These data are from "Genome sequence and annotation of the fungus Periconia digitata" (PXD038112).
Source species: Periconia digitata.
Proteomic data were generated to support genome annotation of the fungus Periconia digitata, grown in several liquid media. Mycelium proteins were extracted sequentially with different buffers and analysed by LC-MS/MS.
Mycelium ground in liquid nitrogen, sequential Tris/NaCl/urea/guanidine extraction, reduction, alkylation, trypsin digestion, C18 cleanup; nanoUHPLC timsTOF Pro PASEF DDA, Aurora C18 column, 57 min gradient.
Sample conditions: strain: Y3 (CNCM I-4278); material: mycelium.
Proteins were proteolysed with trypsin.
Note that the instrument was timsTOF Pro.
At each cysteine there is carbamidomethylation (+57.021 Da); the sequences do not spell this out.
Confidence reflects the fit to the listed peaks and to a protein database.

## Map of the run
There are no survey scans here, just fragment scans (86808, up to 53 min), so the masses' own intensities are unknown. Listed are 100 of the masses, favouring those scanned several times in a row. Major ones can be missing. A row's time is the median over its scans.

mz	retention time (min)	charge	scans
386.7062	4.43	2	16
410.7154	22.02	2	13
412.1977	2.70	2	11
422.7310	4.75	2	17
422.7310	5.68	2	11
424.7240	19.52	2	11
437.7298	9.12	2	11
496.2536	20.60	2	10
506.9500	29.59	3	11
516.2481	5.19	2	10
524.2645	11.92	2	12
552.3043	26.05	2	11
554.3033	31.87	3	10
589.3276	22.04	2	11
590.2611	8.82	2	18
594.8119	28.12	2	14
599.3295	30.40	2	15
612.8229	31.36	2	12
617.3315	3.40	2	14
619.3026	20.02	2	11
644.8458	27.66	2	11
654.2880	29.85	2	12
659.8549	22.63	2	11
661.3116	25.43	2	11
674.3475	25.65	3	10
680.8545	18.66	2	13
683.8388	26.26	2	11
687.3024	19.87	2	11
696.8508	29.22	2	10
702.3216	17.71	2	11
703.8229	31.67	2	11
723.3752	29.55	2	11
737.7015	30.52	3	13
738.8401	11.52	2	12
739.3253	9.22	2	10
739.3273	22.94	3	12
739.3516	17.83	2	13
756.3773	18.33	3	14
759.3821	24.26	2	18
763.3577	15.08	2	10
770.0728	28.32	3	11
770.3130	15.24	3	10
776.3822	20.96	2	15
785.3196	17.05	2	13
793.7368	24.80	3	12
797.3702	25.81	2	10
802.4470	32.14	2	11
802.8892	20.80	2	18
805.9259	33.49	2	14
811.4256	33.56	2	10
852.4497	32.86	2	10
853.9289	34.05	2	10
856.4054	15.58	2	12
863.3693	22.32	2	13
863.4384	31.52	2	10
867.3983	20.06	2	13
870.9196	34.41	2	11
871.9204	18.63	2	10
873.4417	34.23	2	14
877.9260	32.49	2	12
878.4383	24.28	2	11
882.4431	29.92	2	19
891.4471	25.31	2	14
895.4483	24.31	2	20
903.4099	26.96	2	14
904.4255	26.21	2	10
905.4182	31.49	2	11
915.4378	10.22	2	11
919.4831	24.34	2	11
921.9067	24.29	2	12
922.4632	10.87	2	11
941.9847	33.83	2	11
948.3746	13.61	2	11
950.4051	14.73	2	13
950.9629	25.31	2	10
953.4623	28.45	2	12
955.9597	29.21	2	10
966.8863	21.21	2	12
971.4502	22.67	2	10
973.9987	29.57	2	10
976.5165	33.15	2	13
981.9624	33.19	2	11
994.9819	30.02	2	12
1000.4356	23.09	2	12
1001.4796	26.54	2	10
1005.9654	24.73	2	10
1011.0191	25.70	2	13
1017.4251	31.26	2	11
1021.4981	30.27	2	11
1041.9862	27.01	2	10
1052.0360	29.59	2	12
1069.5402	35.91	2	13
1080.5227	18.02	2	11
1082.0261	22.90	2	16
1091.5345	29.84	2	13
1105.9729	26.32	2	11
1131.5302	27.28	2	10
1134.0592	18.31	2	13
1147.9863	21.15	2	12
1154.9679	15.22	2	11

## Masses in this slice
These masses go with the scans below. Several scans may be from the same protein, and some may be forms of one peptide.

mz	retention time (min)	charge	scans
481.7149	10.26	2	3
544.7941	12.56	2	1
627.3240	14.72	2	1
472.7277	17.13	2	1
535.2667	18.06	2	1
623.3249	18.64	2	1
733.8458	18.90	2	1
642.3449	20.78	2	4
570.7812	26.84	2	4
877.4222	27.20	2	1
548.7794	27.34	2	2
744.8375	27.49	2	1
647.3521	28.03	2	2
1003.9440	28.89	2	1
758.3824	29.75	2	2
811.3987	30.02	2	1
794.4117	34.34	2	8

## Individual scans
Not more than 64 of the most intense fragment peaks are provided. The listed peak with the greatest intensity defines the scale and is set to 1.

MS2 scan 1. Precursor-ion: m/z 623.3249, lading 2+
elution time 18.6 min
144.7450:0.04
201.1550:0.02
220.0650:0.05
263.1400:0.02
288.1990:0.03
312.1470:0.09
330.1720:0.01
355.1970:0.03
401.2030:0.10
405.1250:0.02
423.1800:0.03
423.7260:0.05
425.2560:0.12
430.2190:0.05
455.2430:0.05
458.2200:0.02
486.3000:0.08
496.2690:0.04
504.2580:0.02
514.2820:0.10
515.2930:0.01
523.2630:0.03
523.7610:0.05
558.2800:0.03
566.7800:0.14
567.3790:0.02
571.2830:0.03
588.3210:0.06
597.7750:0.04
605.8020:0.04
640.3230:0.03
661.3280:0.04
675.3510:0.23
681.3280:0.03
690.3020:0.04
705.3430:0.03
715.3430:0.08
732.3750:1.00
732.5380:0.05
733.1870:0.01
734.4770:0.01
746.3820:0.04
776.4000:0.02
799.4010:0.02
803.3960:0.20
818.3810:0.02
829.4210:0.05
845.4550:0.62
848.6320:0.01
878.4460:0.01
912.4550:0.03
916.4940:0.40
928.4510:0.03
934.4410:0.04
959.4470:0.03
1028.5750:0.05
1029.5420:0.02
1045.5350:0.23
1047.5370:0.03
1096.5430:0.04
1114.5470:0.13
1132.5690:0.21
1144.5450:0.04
Top hit: LSEAIGSYHLR
Confidence: 0.99
Competing matches: none found
Source protein: Glutamine-dependent NAD(+) synthetase (PDIGIT_LOCUS3879, A0A9W4U6U7)
What each peak is: 288.1990 = y(2), 425.2560 = y(3), 588.3210 = y(4), 675.3510 = y(5), 732.3750 = y(6), 845.4550 = y(7), 916.4940 = y(8), 1045.5350 = y(9), 523.2630 = y(9)++, 1132.5690 = y(10), 566.7800 = y(10)++, 401.2030 = b(4), 514.2820 = b(5), 715.3430 = y(6)-NH3, 1114.5470 = y(10)-H2O, 558.2800 = y(10)-NH3++, 496.2690 = b(5)-H2O, 640.3230 = b(7)-H2O, 803.3960 = b(8)-H2O

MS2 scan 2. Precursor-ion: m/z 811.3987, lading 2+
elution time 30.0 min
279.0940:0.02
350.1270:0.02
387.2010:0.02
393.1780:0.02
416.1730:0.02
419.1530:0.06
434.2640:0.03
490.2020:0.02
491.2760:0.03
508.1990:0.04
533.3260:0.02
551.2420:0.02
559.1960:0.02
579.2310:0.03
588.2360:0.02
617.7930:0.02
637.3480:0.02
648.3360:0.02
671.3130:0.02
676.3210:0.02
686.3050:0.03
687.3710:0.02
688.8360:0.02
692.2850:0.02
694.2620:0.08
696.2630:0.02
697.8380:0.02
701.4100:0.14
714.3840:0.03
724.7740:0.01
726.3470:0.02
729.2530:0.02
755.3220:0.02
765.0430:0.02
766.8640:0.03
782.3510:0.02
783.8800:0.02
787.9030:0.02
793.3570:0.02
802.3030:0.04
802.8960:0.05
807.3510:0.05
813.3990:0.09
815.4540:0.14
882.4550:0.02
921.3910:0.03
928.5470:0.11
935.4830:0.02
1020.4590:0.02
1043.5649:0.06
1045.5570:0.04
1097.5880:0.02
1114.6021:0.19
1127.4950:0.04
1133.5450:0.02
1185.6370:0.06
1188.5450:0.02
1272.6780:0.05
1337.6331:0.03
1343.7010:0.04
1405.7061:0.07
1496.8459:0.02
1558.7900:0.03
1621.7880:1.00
Top hit: YDASAADINPIGSISK
Confidence: 0.99
Competing matches: none found
Source protein: Glutamine-dependent NAD(+) synthetase (PDIGIT_LOCUS3879, A0A9W4U6U7)
What each peak is: 434.2640 = y(4), 491.2760 = y(5), 701.4100 = y(7), 815.4540 = y(8), 928.5470 = y(9), 1043.5649 = y(10), 1114.6021 = y(11), 1185.6370 = y(12), 1272.6780 = y(13), 1343.7010 = y(14), 279.0940 = b(2), 350.1270 = b(3), 508.1990 = b(5), 579.2310 = b(6), 694.2620 = b(7), 807.3510 = b(8), 921.3910 = b(9), 1188.5450 = b(12), 1097.5880 = y(11)-NH3, 419.1530 = b(4)-H2O, 490.2020 = b(5)-H2O, 551.2420 = a(6), 802.8960 = p-NH3++, 1621.7880 = p

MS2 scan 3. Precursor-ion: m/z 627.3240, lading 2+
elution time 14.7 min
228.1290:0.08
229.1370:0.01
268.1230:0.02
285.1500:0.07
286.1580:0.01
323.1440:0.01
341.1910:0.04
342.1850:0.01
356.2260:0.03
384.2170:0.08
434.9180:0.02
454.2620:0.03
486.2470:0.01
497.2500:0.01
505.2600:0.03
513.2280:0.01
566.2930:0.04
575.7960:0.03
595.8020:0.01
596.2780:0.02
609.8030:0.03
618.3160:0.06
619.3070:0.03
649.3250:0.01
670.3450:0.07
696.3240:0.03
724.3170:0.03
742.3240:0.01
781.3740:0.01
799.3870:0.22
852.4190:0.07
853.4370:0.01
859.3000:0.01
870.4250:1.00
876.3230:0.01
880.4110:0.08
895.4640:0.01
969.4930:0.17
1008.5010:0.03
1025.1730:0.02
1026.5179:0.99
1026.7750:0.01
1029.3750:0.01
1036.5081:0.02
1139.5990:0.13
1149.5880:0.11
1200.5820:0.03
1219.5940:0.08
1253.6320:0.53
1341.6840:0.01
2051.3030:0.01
Top hit: NLGVAETDLGHK
Confidence: 0.99
Competing matches: none found
Source protein: Vacuolar protein sorting-associated protein 17 (PDIGIT_LOCUS7819, A0A9W4UH22)
What each peak is: 341.1910 = y(3), 670.3450 = y(6), 799.3870 = y(7), 870.4250 = y(8), 969.4930 = y(9), 1026.5179 = y(10), 1139.5990 = y(11), 228.1290 = b(2), 285.1500 = b(3), 384.2170 = b(4), 781.3740 = y(7)-H2O, 852.4190 = y(8)-H2O, 1008.5010 = y(10)-H2O, 268.1230 = b(3)-NH3, 566.2930 = b(6)-H2O, 356.2260 = a(4), 618.3160 = p-H2O++, 1253.6320 = p

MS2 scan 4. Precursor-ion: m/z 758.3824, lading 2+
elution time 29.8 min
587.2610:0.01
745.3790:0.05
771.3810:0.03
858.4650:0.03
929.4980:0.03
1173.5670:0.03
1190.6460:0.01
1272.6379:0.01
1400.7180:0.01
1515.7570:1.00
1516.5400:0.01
Top hit: DKVDEAIAALDEAR
Confidence: 0.90
Competing matches: none found
Source protein: Vacuolar protein sorting-associated protein 17 (PDIGIT_LOCUS7819, A0A9W4UH22)
What each peak is: 745.3790 = y(7), 858.4650 = y(8), 929.4980 = y(9), 1173.5670 = y(11), 1272.6379 = y(12), 1400.7180 = y(13), 587.2610 = b(5), 771.3810 = b(7), 1515.7570 = p

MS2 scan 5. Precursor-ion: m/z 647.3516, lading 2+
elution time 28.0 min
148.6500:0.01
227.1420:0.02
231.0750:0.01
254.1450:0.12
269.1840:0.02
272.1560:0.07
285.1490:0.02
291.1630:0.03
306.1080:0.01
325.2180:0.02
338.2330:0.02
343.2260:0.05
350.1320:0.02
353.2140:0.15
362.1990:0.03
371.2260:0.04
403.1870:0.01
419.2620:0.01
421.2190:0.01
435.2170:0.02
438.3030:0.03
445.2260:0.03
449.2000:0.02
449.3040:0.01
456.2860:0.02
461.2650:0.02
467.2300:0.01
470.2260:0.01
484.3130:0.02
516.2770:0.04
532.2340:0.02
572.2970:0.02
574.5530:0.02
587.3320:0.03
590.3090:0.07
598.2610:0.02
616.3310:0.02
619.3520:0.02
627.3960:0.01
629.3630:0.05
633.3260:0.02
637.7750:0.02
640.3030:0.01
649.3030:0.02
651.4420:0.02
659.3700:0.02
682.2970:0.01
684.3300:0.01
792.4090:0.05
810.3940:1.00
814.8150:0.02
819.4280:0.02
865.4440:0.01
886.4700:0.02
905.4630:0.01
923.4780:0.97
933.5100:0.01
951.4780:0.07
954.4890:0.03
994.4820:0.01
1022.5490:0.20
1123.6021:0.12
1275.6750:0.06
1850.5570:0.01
Top hit: GLTVIYGEVASGK
Confidence: 0.99
Competing matches: none found
Source protein: Uncharacterized protein (PDIGIT_LOCUS10268, A0A9W4XM96)
What each peak is: 291.1630 = y(3), 362.1990 = y(4), 461.2650 = y(5), 590.3090 = y(6), 810.3940 = y(8), 923.4780 = y(9), 1022.5490 = y(10), 1123.6021 = y(11), 272.1560 = b(3), 371.2260 = b(4), 484.3130 = b(5), 572.2970 = y(6)-H2O, 905.4630 = y(9)-H2O, 254.1450 = b(3)-H2O, 353.2140 = b(4)-H2O, 629.3630 = b(6)-H2O, 350.1320 = internal YGE, 449.2000 = internal YGEV

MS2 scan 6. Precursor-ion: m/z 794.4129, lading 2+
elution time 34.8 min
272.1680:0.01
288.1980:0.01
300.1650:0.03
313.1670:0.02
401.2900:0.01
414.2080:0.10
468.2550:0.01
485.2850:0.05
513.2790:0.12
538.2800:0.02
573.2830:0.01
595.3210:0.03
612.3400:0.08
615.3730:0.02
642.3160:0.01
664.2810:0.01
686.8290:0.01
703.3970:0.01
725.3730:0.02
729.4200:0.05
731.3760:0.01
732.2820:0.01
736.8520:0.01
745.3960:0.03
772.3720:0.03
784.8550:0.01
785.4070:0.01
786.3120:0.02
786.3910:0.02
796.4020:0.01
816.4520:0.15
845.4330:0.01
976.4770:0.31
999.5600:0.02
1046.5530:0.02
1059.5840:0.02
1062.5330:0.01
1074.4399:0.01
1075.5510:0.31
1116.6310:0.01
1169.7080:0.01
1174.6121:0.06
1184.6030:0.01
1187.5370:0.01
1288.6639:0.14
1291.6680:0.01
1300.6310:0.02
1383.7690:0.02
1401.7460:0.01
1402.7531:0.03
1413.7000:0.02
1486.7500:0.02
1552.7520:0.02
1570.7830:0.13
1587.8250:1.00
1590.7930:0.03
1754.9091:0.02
Top hit: WLNVVCSNDVLIR
Confidence: 0.99
Competing matches: none found
Source protein: Vacuolar protein sorting-associated protein 17 (PDIGIT_LOCUS7819, A0A9W4UH22)
What each peak is: 288.1980 = y(2), 401.2900 = y(3), 615.3730 = y(5), 729.4200 = y(6), 816.4520 = y(7), 976.4770 = y(8), 1075.5510 = y(9), 538.2800 = y(9)++, 1174.6121 = y(10), 1288.6639 = y(11), 1401.7460 = y(12), 300.1650 = b(2), 414.2080 = b(3), 513.2790 = b(4), 612.3400 = b(5), 772.3720 = b(6), 1187.5370 = b(10), 1300.6310 = b(11), 1413.7000 = b(12), 595.3210 = b(5)-NH3, 272.1680 = a(2), 485.2850 = a(4), 785.4070 = p-H2O++

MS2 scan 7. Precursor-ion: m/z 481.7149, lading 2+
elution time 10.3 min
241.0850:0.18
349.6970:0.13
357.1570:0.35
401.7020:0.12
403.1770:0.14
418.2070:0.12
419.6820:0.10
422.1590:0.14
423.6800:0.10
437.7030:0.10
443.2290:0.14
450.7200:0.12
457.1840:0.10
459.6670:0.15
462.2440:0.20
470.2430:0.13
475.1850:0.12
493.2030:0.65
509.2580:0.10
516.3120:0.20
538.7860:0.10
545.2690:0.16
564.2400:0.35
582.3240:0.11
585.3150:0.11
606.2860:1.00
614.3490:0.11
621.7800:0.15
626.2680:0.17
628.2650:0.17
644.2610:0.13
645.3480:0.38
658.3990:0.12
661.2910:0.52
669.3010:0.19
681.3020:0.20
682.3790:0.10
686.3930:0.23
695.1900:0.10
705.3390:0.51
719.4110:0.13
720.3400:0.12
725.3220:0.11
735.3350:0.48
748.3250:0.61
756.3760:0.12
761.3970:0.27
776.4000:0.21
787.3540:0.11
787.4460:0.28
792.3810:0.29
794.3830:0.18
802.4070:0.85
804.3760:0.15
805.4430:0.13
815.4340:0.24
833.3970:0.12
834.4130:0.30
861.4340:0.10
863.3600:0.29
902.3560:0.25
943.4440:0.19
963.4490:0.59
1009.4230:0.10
Top hit: VDSPEMER
Confidence: 0.40
Competing matches: CPVIGCEK [0.10]
More than one peptide fits the precursor and some of the fragments.
What each peak is (top candidate): 564.2400 = y(4), 661.2910 = y(5), 748.3250 = y(6), 863.3600 = y(7), 644.2610 = y(5)-NH3

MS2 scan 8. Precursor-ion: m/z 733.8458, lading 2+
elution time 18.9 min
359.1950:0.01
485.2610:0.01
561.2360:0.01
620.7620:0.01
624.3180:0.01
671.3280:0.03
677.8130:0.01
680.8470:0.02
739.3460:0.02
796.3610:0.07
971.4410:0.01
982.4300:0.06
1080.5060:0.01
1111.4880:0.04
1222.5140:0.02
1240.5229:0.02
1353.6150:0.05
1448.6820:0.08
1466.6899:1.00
Top hit: LLEEWGDQHSPR
Confidence: 0.99
Competing matches: none found
Source protein: Glutamine-dependent NAD(+) synthetase (PDIGIT_LOCUS3879, A0A9W4U6U7)
What each peak is: 359.1950 = y(3), 624.3180 = y(5), 739.3460 = y(6), 796.3610 = y(7), 982.4300 = y(8), 1111.4880 = y(9), 1240.5229 = y(10), 620.7620 = y(10)++, 1353.6150 = y(11), 485.2610 = b(4), 671.3280 = b(5), 971.4410 = b(8), 1222.5140 = y(10)-H2O, 1466.6899 = p

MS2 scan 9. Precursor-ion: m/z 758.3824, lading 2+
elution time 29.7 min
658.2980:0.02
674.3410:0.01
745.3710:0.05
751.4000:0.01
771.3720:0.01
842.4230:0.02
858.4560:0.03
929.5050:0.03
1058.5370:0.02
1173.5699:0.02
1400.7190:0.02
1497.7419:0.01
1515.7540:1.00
The same precursor as scan 4 and at about the same time. Recurring here: scan 4's b(7), y(7), y(8), y(9), y(11) and y(13).
Top hit: DKVDEAIAALDEAR
Confidence: 0.99
Competing matches: none found
Source protein: Vacuolar protein sorting-associated protein 17 (PDIGIT_LOCUS7819, A0A9W4UH22)
What each peak is: 674.3410 = y(6), 745.3710 = y(7), 858.4560 = y(8), 929.5050 = y(9), 1058.5370 = y(10), 1173.5699 = y(11), 1400.7190 = y(13), 658.2980 = b(6), 771.3720 = b(7), 842.4230 = b(8), 1515.7540 = p

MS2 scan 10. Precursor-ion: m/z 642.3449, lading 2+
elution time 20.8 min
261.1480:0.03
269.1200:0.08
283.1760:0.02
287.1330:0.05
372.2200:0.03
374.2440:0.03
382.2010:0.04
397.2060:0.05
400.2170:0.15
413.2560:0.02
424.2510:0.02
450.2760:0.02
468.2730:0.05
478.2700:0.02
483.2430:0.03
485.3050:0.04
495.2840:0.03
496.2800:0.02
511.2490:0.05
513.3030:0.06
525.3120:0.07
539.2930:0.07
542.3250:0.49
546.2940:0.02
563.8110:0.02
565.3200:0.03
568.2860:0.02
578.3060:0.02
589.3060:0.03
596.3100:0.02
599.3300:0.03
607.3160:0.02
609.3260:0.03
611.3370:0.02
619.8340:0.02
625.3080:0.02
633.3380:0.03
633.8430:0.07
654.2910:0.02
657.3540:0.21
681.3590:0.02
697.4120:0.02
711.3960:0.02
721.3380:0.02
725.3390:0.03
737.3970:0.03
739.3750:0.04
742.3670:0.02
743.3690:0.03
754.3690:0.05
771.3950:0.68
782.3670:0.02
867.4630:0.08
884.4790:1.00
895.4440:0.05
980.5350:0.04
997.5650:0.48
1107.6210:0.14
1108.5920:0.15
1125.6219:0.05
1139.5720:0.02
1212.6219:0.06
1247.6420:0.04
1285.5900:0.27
Top hit: not identified

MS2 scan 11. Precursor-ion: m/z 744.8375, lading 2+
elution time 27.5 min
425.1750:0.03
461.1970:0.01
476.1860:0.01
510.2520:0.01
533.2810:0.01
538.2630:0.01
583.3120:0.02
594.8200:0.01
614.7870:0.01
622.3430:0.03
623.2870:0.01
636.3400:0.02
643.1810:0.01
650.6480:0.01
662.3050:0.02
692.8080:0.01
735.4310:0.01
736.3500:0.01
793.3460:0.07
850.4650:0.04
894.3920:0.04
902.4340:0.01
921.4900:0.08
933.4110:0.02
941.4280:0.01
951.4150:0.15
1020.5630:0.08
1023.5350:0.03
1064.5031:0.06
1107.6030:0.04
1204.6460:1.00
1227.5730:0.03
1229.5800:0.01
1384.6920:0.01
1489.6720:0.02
Top hit: NFYLGTMETEQR
Confidence: 0.99
Competing matches: none found
Source protein: Vacuolar protein sorting-associated protein 17 (PDIGIT_LOCUS7819, A0A9W4UH22)
What each peak is: 662.3050 = y(5), 793.3460 = y(6), 894.3920 = y(7), 951.4150 = y(8), 1064.5031 = y(9), 1227.5730 = y(10), 425.1750 = b(3), 538.2630 = b(4), 933.4110 = y(8)-H2O

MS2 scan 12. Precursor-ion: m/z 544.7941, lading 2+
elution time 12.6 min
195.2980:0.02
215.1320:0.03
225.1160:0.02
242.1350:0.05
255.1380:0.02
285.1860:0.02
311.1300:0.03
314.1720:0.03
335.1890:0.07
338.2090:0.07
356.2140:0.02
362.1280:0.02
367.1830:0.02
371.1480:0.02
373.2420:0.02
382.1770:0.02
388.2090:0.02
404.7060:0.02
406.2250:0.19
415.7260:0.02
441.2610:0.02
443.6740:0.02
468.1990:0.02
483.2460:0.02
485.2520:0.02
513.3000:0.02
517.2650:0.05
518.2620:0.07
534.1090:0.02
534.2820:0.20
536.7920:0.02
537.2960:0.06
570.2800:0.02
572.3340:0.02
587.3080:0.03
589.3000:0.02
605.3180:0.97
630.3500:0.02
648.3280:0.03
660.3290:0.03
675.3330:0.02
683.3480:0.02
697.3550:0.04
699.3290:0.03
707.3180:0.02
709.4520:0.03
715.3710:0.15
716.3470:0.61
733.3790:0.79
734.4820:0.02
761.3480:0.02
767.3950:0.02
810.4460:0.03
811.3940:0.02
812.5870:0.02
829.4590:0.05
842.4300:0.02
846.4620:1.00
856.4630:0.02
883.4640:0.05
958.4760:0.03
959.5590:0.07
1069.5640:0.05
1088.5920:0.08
Top hit: ELLQAQASTK
Confidence: 0.99
Competing matches: none found
Source protein: Vacuolar protein sorting-associated protein 17 (PDIGIT_LOCUS7819, A0A9W4UH22)
What each peak is: 335.1890 = y(3), 406.2250 = y(4), 534.2820 = y(5), 605.3180 = y(6), 733.3790 = y(7), 846.4620 = y(8), 356.2140 = b(3), 587.3080 = y(6)-H2O, 715.3710 = y(7)-H2O, 716.3470 = y(7)-NH3, 537.2960 = b(5)-H2O

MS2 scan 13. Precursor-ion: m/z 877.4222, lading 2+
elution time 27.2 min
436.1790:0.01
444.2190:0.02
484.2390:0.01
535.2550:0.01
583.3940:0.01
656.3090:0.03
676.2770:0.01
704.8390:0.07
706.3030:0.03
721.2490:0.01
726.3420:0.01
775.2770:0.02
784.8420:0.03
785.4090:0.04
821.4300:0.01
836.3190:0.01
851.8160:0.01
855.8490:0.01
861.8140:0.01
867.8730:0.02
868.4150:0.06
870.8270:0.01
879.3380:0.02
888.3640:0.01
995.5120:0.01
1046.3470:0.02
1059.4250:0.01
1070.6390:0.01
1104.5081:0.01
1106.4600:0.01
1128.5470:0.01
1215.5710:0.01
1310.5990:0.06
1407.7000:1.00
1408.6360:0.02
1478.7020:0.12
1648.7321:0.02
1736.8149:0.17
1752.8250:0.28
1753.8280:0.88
Top hit: QFAPPPDDTPELAEAR
Confidence: 0.35
Competing matches: none found
Source protein: Vacuolar protein sorting-associated protein 17 (PDIGIT_LOCUS7819, A0A9W4UH22), if the peptide is right
What each peak is: 785.4090 = y(7), 1310.5990 = y(12), 1478.7020 = y(14), 444.2190 = b(4), 868.4150 = p-H2O++, 1753.8280 = p

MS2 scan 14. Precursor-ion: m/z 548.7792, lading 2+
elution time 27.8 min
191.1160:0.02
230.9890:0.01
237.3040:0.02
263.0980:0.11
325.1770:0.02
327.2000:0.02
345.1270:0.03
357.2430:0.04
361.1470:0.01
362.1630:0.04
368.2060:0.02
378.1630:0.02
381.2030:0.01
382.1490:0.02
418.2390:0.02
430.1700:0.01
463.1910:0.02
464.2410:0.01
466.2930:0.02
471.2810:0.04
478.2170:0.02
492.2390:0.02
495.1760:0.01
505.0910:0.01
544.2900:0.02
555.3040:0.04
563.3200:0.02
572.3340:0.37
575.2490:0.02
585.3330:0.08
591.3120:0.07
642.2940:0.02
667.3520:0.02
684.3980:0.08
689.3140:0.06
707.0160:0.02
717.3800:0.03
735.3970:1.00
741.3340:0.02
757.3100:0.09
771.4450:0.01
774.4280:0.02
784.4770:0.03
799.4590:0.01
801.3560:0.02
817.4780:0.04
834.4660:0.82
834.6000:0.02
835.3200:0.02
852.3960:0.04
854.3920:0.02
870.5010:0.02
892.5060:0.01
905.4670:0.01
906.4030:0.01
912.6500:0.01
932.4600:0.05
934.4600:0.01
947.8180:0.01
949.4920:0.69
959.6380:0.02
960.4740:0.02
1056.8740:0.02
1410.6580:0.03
Top hit: FDVYTNLPK
Confidence: 0.99
Competing matches: none found
Source protein: Vacuolar protein sorting-associated protein 17 (PDIGIT_LOCUS7819, A0A9W4UH22)
What each peak is: 357.2430 = y(3), 572.3340 = y(5), 735.3970 = y(6), 368.2060 = y(6)++, 834.4660 = y(7), 949.4920 = y(8), 263.0980 = b(2), 362.1630 = b(3), 555.3040 = y(5)-NH3, 717.3800 = y(6)-H2O, 378.1630 = internal DVY, 492.2390 = internal YTNL

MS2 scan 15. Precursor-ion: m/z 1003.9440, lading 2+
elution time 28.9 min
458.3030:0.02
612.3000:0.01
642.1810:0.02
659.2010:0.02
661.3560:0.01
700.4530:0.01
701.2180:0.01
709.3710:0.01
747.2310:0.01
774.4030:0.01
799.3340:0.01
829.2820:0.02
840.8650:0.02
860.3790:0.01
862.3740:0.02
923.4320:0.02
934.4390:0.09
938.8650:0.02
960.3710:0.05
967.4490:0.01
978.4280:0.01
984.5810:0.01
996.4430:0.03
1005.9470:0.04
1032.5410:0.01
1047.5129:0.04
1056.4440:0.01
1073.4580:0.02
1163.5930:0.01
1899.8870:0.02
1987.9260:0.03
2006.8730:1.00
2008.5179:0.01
Top hit: YYDGCSTIICNSDIVAR
Confidence: 0.90
Competing matches: none found
Source protein: Glutamine-dependent NAD(+) synthetase (PDIGIT_LOCUS3879, A0A9W4U6U7)
What each peak is: 458.3030 = y(4), 774.4030 = y(7), 934.4390 = y(8), 1047.5129 = y(9), 840.8650 = y(15)++, 659.2010 = b(5), 960.3710 = b(8), 1073.4580 = b(9), 829.2820 = b(7)-H2O, 2006.8730 = p

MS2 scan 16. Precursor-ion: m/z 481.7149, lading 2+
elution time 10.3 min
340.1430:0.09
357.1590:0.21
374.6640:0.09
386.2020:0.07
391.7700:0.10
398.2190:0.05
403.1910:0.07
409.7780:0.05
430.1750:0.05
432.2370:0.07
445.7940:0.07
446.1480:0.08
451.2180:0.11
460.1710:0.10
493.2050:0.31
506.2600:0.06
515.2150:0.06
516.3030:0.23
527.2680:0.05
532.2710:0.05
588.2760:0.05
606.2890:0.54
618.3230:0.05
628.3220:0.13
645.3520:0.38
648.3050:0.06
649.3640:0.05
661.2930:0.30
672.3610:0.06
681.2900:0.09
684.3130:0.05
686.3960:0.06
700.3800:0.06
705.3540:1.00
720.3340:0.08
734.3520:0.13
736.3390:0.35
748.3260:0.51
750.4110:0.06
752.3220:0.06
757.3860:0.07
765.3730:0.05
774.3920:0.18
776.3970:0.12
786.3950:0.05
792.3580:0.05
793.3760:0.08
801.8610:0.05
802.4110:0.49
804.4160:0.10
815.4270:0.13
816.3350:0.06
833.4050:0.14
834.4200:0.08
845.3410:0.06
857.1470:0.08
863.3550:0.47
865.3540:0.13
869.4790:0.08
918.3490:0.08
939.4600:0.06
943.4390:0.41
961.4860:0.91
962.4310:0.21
Top hit: CPVIGCEK
Confidence: 0.90
Competing matches: none found
Source protein: C2H2-type domain-containing protein (PDIGIT_LOCUS12891, A0A9W4UN24)
What each peak is: 493.2050 = y(4), 606.2890 = y(5), 705.3540 = y(6), 802.4110 = y(7), 357.1590 = b(3), 527.2680 = b(5), 816.3350 = b(7), 588.2760 = y(5)-H2O

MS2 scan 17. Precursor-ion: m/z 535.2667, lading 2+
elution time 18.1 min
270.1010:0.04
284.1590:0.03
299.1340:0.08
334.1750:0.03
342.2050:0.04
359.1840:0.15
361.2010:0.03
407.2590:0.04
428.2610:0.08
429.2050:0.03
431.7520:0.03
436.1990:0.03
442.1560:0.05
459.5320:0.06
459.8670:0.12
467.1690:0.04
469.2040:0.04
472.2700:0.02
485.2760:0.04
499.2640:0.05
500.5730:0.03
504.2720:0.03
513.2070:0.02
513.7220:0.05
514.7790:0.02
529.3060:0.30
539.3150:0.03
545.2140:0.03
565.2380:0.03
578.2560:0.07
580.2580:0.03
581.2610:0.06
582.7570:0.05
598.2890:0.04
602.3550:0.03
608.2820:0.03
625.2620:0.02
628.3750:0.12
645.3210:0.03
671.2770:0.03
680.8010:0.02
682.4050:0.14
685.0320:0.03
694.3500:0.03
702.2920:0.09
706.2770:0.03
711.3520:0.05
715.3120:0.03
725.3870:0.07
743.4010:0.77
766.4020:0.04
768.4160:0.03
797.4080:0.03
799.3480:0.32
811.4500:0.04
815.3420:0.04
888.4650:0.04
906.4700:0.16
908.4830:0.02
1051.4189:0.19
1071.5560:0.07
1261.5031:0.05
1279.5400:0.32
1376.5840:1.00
Top hit: YYDVTPVGR
Confidence: 0.99
Competing matches: none found
Source protein: Uncharacterized protein (PDIGIT_LOCUS10268, A0A9W4XM96)
What each peak is: 428.2610 = y(4), 529.3060 = y(5), 628.3750 = y(6), 743.4010 = y(7), 906.4700 = y(8), 442.1560 = b(3), 725.3870 = y(7)-H2O, 888.4650 = y(8)-H2O, 299.1340 = a(2)

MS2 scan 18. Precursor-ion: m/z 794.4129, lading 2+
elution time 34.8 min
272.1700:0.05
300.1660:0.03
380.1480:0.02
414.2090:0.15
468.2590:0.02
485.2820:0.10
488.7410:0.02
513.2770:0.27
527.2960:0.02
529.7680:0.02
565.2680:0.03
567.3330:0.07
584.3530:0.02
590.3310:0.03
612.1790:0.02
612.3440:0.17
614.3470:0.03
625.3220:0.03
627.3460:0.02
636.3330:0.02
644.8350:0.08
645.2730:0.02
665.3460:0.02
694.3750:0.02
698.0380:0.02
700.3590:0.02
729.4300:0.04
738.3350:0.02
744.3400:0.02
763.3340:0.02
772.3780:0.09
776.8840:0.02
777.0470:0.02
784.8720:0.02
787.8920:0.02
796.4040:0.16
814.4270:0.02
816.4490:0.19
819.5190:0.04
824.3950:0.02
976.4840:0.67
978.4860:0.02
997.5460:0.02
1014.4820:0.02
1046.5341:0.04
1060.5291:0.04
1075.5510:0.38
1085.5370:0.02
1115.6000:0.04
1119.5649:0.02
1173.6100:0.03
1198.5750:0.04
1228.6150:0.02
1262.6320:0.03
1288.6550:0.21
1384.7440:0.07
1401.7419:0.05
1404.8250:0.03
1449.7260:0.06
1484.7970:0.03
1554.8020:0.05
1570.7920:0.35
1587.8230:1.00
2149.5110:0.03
The same precursor as scan 6 and at about the same time. The peaks in common include that scan's b(5), b(6), y(6), y(7), y(8), y(9), y(11) and y(12).
Top hit: WLNVVCSNDVLIR
Confidence: 0.99
Competing matches: none found
Source protein: Vacuolar protein sorting-associated protein 17 (PDIGIT_LOCUS7819, A0A9W4UH22)
What each peak is: 729.4300 = y(6), 816.4490 = y(7), 976.4840 = y(8), 488.7410 = y(8)++, 1075.5510 = y(9), 1288.6550 = y(11), 644.8350 = y(11)++, 1401.7419 = y(12), 300.1660 = b(2), 414.2090 = b(3), 513.2770 = b(4), 612.3440 = b(5), 772.3780 = b(6), 529.7680 = y(9)-NH3++, 636.3330 = y(11)-NH3++, 1384.7440 = y(12)-NH3, 272.1700 = a(2), 485.2820 = a(4), 584.3530 = a(5), 1587.8230 = p

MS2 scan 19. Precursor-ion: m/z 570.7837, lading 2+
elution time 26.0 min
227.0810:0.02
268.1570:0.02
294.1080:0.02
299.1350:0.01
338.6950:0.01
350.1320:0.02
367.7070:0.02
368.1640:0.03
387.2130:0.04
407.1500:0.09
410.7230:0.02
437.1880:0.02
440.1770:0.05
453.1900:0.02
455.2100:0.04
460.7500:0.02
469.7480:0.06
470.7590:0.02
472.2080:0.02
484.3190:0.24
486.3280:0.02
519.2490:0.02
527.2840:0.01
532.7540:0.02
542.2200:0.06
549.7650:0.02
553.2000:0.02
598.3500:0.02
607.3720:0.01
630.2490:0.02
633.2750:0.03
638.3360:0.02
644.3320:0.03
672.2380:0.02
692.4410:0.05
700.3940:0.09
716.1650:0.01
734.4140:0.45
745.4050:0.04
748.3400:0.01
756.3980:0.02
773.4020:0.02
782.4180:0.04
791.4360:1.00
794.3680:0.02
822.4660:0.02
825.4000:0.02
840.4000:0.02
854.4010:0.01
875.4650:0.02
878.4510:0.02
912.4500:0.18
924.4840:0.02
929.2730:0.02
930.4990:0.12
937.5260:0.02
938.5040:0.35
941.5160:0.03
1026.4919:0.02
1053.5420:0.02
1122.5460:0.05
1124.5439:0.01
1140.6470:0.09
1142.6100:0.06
Top hit: SDFGYSPVIR
Confidence: 0.99
Competing matches: none found
Source protein: Vacuolar protein sorting-associated protein 17 (PDIGIT_LOCUS7819, A0A9W4UH22)
What each peak is: 484.3190 = y(4), 734.4140 = y(6), 367.7070 = y(6)++, 791.4360 = y(7), 938.5040 = y(8), 469.7480 = y(8)++, 1053.5420 = y(9), 350.1320 = b(3), 407.1500 = b(4), 387.2130 = y(7)-H2O++, 460.7500 = y(8)-H2O++

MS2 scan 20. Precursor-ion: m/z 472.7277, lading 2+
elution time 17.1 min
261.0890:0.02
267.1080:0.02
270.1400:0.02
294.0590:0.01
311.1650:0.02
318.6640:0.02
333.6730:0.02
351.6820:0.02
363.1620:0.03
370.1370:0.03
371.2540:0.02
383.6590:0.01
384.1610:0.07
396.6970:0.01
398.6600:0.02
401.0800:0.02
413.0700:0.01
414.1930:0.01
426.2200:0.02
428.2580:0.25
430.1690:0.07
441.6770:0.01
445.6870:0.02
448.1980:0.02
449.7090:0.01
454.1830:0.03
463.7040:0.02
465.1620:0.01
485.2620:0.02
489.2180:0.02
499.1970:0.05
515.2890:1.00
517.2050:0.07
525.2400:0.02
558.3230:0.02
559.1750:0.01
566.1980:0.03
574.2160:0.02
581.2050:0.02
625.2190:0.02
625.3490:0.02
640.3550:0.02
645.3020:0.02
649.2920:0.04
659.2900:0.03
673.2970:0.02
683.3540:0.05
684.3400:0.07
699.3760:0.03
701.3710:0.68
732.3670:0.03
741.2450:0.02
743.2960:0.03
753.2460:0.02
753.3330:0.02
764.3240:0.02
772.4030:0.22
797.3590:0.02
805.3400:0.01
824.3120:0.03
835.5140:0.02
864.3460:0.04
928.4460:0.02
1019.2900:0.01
Top hit: GDAWSGVPR
Confidence: 0.99
Competing matches: none found
Source protein: Vacuolar protein sorting-associated protein 17 (PDIGIT_LOCUS7819, A0A9W4UH22)
What each peak is: 428.2580 = y(4), 515.2890 = y(5), 701.3710 = y(6), 772.4030 = y(7), 430.1690 = b(4), 517.2050 = b(5), 574.2160 = b(6), 673.2970 = b(7), 683.3540 = y(6)-H2O, 684.3400 = y(6)-NH3, 499.1970 = b(5)-H2O

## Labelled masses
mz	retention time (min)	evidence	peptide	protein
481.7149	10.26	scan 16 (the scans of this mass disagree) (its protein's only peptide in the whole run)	CPVIGCEK	C2H2-type domain-containing protein (A0A9W4UN24) (rests on one peptide)
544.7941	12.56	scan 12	ELLQAQASTK	Vacuolar protein sorting-associated protein 17 (A0A9W4UH22)
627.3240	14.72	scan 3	NLGVAETDLGHK	Vacuolar protein sorting-associated protein 17 (A0A9W4UH22)
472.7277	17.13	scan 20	GDAWSGVPR	Vacuolar protein sorting-associated protein 17 (A0A9W4UH22)
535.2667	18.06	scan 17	YYDVTPVGR	Uncharacterized protein (A0A9W4XM96)
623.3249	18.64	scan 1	LSEAIGSYHLR	Glutamine-dependent NAD(+) synthetase (A0A9W4U6U7)
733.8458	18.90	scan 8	LLEEWGDQHSPR	Glutamine-dependent NAD(+) synthetase (A0A9W4U6U7)
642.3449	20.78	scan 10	unknown	-
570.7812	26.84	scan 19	SDFGYSPVIR	Vacuolar protein sorting-associated protein 17 (A0A9W4UH22)
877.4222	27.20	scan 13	QFAPPPDDTPELAEAR (only a guess)	Vacuolar protein sorting-associated protein 17 (A0A9W4UH22), if the peptide is right
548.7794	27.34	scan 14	FDVYTNLPK	Vacuolar protein sorting-associated protein 17 (A0A9W4UH22)
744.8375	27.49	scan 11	NFYLGTMETEQR	Vacuolar protein sorting-associated protein 17 (A0A9W4UH22)
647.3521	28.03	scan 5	GLTVIYGEVASGK	Uncharacterized protein (A0A9W4XM96)
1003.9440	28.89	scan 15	YYDGCSTIICNSDIVAR	Glutamine-dependent NAD(+) synthetase (A0A9W4U6U7)
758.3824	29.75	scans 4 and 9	DKVDEAIAALDEAR	Vacuolar protein sorting-associated protein 17 (A0A9W4UH22)
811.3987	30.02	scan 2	YDASAADINPIGSISK	Glutamine-dependent NAD(+) synthetase (A0A9W4U6U7)
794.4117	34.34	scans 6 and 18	WLNVVCSNDVLIR	Vacuolar protein sorting-associated protein 17 (A0A9W4UH22)

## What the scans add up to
- Scans 1, 2, 8 and 15: 4 peptides of Glutamine-dependent NAD(+) synthetase (PDIGIT_LOCUS3879, A0A9W4U6U7). These scans cover residues 242-258, 440-450, 534-549 and 623-634 of its 704 residues.
- Scans 3, 4, 6, 9, 11, 12, 14, 18, 19 and 20: 8 peptides of Vacuolar protein sorting-associated protein 17 (PDIGIT_LOCUS7819, A0A9W4UH22). These scans cover residues 149-157, 217-229, 239-248, 283-294, 304-315, 384-393, 411-424 and 518-526 of its 596 residues. Scan 13 may belong here too.
- Scans 5 and 17: 2 peptides of Uncharacterized protein (PDIGIT_LOCUS10268, A0A9W4XM96). These scans cover residues 688-700 and 1031-1039 of its 1486 residues.